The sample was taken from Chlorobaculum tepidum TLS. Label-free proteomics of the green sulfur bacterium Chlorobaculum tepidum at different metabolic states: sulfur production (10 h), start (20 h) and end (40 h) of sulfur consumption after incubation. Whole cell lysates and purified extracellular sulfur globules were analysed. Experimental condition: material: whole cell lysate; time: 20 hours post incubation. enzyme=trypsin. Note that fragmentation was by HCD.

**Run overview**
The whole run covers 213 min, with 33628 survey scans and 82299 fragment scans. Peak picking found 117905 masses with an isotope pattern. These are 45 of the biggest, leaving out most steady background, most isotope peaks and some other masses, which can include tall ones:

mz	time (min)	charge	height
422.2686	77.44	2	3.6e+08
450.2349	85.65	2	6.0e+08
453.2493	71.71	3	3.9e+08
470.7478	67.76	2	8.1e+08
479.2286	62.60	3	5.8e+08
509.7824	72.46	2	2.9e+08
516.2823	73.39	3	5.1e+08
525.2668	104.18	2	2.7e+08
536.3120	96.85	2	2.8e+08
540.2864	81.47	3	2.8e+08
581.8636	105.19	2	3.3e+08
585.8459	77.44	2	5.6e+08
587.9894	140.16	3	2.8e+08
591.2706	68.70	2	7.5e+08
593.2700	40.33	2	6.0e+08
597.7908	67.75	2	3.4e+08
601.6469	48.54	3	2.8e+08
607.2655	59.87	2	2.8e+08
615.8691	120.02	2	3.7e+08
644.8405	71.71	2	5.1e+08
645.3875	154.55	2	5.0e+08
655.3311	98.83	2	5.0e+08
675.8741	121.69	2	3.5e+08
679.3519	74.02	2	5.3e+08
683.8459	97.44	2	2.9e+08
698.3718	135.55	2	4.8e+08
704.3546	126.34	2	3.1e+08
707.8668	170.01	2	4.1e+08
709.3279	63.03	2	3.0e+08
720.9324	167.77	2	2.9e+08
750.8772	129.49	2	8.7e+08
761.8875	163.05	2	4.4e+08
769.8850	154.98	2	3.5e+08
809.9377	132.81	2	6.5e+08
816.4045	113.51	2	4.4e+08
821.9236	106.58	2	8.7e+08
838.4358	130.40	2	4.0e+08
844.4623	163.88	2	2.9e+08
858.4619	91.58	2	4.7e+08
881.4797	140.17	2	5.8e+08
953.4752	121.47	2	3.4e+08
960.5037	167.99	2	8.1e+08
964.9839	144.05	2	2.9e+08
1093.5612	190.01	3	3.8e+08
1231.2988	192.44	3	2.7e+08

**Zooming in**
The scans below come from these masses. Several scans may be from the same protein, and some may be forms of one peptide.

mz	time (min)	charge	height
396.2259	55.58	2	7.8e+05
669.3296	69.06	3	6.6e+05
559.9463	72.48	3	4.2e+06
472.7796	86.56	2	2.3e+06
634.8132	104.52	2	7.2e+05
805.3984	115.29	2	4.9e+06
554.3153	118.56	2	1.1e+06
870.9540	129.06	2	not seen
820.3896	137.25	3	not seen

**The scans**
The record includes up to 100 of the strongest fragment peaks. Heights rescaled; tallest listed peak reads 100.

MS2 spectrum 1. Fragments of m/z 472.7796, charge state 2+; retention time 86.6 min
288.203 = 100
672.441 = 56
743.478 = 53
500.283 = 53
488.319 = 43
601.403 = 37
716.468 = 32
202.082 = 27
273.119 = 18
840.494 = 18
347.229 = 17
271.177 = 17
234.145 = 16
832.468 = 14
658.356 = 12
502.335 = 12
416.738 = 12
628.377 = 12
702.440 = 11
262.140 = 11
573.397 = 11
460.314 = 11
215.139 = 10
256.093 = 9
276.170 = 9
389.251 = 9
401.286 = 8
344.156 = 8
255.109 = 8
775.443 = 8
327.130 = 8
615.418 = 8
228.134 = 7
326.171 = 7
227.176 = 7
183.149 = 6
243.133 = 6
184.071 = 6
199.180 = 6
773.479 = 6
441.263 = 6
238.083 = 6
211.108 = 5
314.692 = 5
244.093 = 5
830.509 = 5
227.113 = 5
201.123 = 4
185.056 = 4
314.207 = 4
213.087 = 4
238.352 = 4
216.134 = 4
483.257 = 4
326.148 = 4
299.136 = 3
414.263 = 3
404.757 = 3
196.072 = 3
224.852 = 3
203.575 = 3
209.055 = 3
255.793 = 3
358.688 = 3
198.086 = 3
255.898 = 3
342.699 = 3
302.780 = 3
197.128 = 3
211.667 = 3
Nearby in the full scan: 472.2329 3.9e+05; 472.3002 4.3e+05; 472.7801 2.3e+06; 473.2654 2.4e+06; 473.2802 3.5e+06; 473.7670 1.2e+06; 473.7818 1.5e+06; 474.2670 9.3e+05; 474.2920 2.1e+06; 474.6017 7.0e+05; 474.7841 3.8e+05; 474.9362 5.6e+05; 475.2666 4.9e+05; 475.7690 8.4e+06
Peak identities: y2+ at 288.20 | y3+ at 401.29 | y4+ at 488.32 | y5+ at 601.40 | y6+ at 672.44 | y7+ at 743.48 | y8+ at 830.51 | b2+ at 202.08 | b3+ at 273.12 | b4+ at 344.16 | y2-NH3+ at 271.18 | b2-H2O+ at 184.07 | b2-NH3+ at 185.06 | b3-H2O+ at 255.11 | b3-NH3+ at 256.09 | b4-H2O+ at 326.15 | b4-NH3+ at 327.13 | internal-II-CO at 199.18 | internal-IS at 201.12 | internal-II at 227.18 | internal-ISI at 314.21
Peptide: NSAAISIIR - 99%
Source protein: site-specific DNA-methyltransferase (adenine-specific) (CT1160, Q8KD94)
Another precursor seems to contribute: DGAELLISK, 2+, precursor 473.27. Ions: y2+ at 234.15 | b3+ at 244.09 | y3+ at 347.23 | y4+ at 460.31 | y5+ at 573.40 | y6+ at 702.44 | y7+ at 773.48

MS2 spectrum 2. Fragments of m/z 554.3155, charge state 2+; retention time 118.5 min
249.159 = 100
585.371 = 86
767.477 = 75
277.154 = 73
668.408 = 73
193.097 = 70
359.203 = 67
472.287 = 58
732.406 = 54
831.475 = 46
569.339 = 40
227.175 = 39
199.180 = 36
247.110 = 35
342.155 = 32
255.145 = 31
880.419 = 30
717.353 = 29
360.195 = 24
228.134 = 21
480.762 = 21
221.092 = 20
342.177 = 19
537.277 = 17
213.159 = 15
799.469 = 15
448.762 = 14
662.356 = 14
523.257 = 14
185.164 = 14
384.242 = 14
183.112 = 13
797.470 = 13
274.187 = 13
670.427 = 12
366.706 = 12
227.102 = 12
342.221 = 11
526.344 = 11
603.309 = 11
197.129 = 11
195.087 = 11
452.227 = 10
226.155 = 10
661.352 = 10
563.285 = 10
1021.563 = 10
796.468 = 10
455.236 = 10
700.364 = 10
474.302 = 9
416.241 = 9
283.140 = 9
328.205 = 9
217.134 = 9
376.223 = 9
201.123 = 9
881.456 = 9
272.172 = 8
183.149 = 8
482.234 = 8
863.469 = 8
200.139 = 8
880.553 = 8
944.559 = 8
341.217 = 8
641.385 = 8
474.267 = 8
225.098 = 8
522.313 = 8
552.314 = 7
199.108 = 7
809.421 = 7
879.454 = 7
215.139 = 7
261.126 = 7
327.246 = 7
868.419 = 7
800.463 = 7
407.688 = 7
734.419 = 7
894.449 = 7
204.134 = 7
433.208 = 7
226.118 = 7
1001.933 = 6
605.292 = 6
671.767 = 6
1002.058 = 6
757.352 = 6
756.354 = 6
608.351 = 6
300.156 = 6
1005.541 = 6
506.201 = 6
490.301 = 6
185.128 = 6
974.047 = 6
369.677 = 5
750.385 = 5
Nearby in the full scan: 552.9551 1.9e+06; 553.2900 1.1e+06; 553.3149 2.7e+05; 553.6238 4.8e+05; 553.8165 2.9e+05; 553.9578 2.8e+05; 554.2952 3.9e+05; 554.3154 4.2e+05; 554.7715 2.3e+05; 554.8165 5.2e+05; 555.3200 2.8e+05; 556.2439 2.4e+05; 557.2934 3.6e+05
Peak identities: y3+ at 359.20 | y4+ at 472.29 | y5+ at 585.37 | y6+ at 732.41 | y6++ at 366.71 | y7+ at 831.48 | y7++ at 416.24 | y8+ at 944.56 | b2+ at 277.15 | b3+ at 376.22 | b4+ at 523.26 | y3-NH3+ at 342.18 | y4-NH3++ at 228.13 | y6-CH4SO+ at 668.41 | y7-CH4SO+ at 767.48 | y7-CH4SO++ at 384.24 | a2+ at 249.16 | p-CH4SO++ at 522.31 | internal-LVM[Oxidation] at 360.20
Peptide: YLVM[Oxidation]IIPSR - 98%
Source protein: site-specific DNA-methyltransferase (adenine-specific) (CT1160, Q8KD94)

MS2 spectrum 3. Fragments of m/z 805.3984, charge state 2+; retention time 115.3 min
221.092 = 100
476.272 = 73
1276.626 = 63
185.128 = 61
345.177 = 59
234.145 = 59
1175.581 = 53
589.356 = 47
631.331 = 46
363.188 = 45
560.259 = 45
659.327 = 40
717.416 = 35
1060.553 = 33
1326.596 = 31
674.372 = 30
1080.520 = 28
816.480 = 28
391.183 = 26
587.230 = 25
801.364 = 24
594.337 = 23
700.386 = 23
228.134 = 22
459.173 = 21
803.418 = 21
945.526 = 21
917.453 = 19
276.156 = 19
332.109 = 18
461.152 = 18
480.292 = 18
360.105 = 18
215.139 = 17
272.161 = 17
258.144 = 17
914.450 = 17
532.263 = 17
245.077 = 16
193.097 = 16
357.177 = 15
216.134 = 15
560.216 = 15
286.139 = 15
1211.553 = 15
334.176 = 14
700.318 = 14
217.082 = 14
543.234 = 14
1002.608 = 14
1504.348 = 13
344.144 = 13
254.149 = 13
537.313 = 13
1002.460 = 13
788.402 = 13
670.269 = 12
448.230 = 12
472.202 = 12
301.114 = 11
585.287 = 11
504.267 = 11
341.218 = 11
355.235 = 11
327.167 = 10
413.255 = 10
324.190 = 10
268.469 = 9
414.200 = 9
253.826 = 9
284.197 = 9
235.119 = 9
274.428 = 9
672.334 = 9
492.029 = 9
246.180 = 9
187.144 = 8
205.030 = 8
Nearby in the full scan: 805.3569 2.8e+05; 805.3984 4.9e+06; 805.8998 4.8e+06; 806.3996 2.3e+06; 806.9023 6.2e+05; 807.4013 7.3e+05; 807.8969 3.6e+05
Peak identities: y2+ at 234.15 | y3+ at 363.19 | y4+ at 476.27 | y5+ at 589.36 | y6+ at 717.42 | y7+ at 816.48 | y8+ at 945.53 | y9+ at 1060.55 | y10+ at 1175.58 | y11+ at 1276.63 | b2+ at 221.09 | b3+ at 334.18 | y2-H2O+ at 216.13 | y3-H2O+ at 345.18 | y6-NH3+ at 700.39 | a2+ at 193.10 | internal-GLT-H2O at 254.15 | internal-GLT at 272.16 | internal-TDD at 332.11 | internal-VQI at 341.22 | internal-DEV at 344.14 | internal-QII at 355.24 | internal-EVQ at 357.18 | internal-DDE at 360.11 | internal-DDEV at 459.17 | internal-TDDE at 461.15 | internal-DEVQ at 472.20
Peptide: YGLTDDEVQIIESK - 99%
Source protein: site-specific DNA-methyltransferase (adenine-specific) (CT1160, Q8KD94)
Another precursor seems to contribute: IAVDMYNEGLIDEK, 2+, precursor 805.39. Ions: b2+ at 185.13 | y2+ at 276.16 | b3+ at 284.20 | y3+ at 391.18 | y4+ at 504.27 | y6+ at 674.37 | y7+ at 803.42 | y8+ at 917.45 | y9+ at 1080.52 | y11+ at 1326.60

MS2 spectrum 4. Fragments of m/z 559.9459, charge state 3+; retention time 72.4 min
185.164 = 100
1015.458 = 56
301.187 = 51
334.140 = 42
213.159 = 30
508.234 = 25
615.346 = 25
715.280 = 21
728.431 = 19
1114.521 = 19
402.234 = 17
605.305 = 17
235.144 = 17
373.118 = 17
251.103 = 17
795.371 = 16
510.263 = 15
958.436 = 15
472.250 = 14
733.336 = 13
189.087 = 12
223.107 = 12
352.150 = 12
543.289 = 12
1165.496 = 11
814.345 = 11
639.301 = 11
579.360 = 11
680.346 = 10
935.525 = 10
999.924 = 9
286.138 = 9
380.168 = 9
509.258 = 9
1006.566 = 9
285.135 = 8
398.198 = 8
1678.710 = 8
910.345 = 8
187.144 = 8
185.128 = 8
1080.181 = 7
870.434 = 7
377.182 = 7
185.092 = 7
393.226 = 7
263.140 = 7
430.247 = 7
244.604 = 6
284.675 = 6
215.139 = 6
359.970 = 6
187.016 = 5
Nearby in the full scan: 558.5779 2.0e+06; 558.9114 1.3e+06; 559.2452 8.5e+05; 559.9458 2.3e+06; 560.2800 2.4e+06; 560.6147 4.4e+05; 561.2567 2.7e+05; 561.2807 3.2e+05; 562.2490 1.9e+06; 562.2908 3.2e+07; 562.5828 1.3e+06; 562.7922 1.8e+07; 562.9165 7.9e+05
Peak identities: y3+ at 301.19 | y5+ at 472.25 | y6+ at 543.29 | y7+ at 680.35 | y8+ at 795.37 | y9+ at 958.44 | y10+ at 1015.46 | y10++ at 508.23 | y11+ at 1114.52 | y12++ at 639.30 | y14++ at 733.34 | b2+ at 213.16 | a2+ at 185.16 | internal-IT-CO at 187.14 | internal-TS at 189.09 | internal-IT at 215.14 | internal-SY-CO at 223.11 | internal-YV-CO at 235.14 | internal-SY at 251.10 | internal-YV at 263.14 | internal-TSY-H2O at 334.14 | internal-TSY at 352.15 | internal-HAGN at 380.17
Peptide: VITSYVGYDHAGNPGK - 99%
Source protein: site-specific DNA-methyltransferase (adenine-specific) (CT1160, Q8KD94)

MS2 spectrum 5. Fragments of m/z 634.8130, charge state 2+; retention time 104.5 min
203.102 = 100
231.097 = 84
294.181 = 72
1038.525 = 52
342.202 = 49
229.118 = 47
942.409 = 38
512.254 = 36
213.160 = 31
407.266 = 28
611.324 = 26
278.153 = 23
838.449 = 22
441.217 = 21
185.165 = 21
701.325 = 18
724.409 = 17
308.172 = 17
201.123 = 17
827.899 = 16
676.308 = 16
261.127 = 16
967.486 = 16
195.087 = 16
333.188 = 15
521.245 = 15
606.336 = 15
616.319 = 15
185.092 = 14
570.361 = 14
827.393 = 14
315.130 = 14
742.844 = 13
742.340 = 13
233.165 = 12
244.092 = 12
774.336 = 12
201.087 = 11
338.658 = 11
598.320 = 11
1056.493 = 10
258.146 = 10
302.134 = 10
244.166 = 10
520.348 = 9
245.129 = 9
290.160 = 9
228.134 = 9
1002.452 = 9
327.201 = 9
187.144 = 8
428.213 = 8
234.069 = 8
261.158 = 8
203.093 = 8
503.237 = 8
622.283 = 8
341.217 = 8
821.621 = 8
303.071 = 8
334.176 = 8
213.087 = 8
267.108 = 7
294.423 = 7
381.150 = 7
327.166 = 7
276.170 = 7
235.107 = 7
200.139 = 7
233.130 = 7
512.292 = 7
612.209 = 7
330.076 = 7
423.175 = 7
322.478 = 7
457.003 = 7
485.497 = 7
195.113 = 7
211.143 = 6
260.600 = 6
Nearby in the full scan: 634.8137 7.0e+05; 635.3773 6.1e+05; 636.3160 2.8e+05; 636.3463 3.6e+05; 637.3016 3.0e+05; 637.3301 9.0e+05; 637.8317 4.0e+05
Peak identities: y2+ at 278.15 | y3+ at 441.22 | y4+ at 512.25 | y5+ at 611.32 | y6+ at 724.41 | y7+ at 838.45 | y8+ at 967.49 | y9+ at 1038.53 | b2+ at 231.10 | b3+ at 302.13 | y2-NH3+ at 261.13 | b2-H2O+ at 213.09 | a2+ at 203.10 | internal-AEN at 315.13 | internal-NLV at 327.20 | internal-VAY at 334.18 | internal-AENL at 428.21
Peptide: TEAENLVAYMK - 99%
Source protein: site-specific DNA-methyltransferase (adenine-specific) (CT1160, Q8KD94)

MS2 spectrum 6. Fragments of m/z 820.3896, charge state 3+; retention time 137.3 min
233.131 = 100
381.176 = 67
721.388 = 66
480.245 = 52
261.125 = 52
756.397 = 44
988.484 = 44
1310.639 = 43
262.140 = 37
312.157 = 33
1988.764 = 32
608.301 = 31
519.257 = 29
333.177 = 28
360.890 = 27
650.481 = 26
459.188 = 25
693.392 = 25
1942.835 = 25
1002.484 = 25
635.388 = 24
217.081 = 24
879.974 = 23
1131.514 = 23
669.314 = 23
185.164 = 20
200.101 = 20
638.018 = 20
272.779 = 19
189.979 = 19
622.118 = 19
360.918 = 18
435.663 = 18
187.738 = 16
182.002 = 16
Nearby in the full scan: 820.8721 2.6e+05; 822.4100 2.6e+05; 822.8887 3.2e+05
Peak identities: y2+ at 262.14 | y3+ at 333.18 | y4+ at 519.26 | y9+ at 988.48 | b2+ at 261.13 | b3-CH4SO+ at 312.16 | b4-H2O+ at 459.19 | a2+ at 233.13
Peptide: M[Oxidation]LDTLTEAWAANHNGANLWADK picked at isotope +1 - 90%
Source protein: site-specific DNA-methyltransferase (adenine-specific) (CT1160, Q8KD94)

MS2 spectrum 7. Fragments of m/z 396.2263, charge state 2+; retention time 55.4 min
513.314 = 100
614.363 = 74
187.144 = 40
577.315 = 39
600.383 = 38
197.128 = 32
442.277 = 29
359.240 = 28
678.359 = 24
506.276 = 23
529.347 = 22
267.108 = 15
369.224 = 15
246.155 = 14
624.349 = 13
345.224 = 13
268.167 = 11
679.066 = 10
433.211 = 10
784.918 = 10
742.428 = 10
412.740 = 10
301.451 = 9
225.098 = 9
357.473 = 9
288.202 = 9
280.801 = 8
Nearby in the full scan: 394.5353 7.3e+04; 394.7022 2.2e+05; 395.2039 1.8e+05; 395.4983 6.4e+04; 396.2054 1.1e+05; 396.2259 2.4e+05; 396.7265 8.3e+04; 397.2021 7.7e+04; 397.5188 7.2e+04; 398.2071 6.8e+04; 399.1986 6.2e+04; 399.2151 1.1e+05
Peak identities: y2+ at 246.16 | y3+ at 359.24 | y4+ at 506.28 | y5+ at 577.32 | y6+ at 678.36 | b4+ at 433.21 | y4-CH4SO+ at 442.28 | y5-CH4SO+ at 513.31 | y6-CH4SO+ at 614.36 | b2-H2O+ at 197.13 | b3-H2O+ at 268.17 | a2+ at 187.14
Peptide: LTAM[Oxidation]LAR - 99%
Source protein: site-specific DNA-methyltransferase (adenine-specific) (CT1160, Q8KD94)

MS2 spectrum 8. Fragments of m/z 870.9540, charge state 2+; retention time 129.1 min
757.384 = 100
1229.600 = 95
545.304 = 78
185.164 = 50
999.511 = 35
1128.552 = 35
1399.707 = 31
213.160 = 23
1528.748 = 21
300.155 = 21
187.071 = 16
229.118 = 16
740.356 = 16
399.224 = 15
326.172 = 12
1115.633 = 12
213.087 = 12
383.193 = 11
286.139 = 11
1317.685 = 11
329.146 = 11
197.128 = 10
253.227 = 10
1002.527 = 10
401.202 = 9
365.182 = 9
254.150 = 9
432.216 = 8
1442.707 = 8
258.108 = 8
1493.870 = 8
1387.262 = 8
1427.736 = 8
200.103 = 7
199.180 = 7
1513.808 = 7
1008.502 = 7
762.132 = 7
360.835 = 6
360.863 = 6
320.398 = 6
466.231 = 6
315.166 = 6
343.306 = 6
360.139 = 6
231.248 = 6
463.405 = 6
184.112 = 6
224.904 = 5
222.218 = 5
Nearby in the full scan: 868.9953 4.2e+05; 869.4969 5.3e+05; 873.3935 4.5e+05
Peak identities: y3+ at 432.22 | y4+ at 545.30 | y6+ at 757.38 | y8+ at 999.51 | y9+ at 1128.55 | y10+ at 1229.60 | y12+ at 1399.71 | y13+ at 1528.75 | b2+ at 213.16 | b4+ at 399.22 | y6-NH3+ at 740.36 | a2+ at 185.16 | internal-EG at 187.07 | internal-PD at 213.09 | internal-VE at 229.12 | internal-QE at 258.11 | internal-VEG at 286.14 | internal-EGL at 300.16 | internal-IPD at 326.17 | internal-TEE at 360.14 | internal-EGLT at 401.20
Peptide: LVEGLTEEIPDLQER - 99%
Source protein: site-specific DNA-methyltransferase (adenine-specific) (CT1160, Q8KD94)

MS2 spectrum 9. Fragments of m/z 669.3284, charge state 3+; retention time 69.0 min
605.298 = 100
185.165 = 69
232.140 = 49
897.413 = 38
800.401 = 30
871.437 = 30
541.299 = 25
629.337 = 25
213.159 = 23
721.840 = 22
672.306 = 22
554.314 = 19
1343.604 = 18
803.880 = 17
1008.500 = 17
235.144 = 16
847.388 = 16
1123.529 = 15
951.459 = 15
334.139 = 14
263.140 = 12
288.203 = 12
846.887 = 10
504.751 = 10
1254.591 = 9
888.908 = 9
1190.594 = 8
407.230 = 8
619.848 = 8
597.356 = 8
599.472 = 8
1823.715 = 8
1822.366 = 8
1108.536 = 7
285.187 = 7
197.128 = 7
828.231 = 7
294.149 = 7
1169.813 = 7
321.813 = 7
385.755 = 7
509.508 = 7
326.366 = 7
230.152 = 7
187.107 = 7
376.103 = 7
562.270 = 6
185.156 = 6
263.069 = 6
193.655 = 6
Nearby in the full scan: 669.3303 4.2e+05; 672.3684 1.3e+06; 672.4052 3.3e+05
Against scan 4, the neutral mass is about 328.15 Da heavier. Shared peaks include that scan's b2+. Shifted by that mass: that scan's y3+ to 629.34 (y6+ here), y5+ to 800.40 (y8+ here), y6+ to 871.44 (y9+ here), y7+ to 1008.50 (y10+ here), y8+ to 1123.53 (y11+ here).
Peak identities: y2+ at 232.14 | y6+ at 629.34 | y8+ at 800.40 | y9+ at 871.44 | y10+ at 1008.50 | y10++ at 504.75 | y11+ at 1123.53 | y11++ at 562.27 | y13+ at 1343.60 | y13++ at 672.31 | y14++ at 721.84 | y16++ at 846.89 | y17++ at 897.41 | b2+ at 213.16 | a2+ at 185.17 | internal-YV-CO at 235.14 | internal-YV at 263.14 | y16++ isotope at 847.39
Peptide: VITSYVGYDHAGNPGKDGR - 99%
Source protein: site-specific DNA-methyltransferase (adenine-specific) (CT1160, Q8KD94)

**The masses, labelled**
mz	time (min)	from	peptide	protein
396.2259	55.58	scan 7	LTAM[Oxidation]LAR	site-specific DNA-methyltransferase (adenine-specific) (Q8KD94)
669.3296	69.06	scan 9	VITSYVGYDHAGNPGKDGR	site-specific DNA-methyltransferase (adenine-specific) (Q8KD94)
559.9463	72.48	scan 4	VITSYVGYDHAGNPGK	site-specific DNA-methyltransferase (adenine-specific) (Q8KD94)
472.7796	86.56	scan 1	NSAAISIIR	site-specific DNA-methyltransferase (adenine-specific) (Q8KD94)
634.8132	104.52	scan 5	TEAENLVAYMK	site-specific DNA-methyltransferase (adenine-specific) (Q8KD94)
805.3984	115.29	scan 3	YGLTDDEVQIIESK	site-specific DNA-methyltransferase (adenine-specific) (Q8KD94)
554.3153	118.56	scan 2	YLVM[Oxidation]IIPSR	site-specific DNA-methyltransferase (adenine-specific) (Q8KD94)
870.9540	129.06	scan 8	LVEGLTEEIPDLQER	site-specific DNA-methyltransferase (adenine-specific) (Q8KD94)
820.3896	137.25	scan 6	M[Oxidation]LDTLTEAWAANHNGANLWADK picked at isotope +1	site-specific DNA-methyltransferase (adenine-specific) (Q8KD94)

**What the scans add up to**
- Scans 1, 2, 3, 4, 5, 6, 7, 8 and 9: 9 peptides of site-specific DNA-methyltransferase (adenine-specific) (CT1160, Q8KD94). These scans cover residues 38-59, 81-95, 112-118, 239-247, 329-337, 399-417, 447-457 and 500-513 of its 524 residues.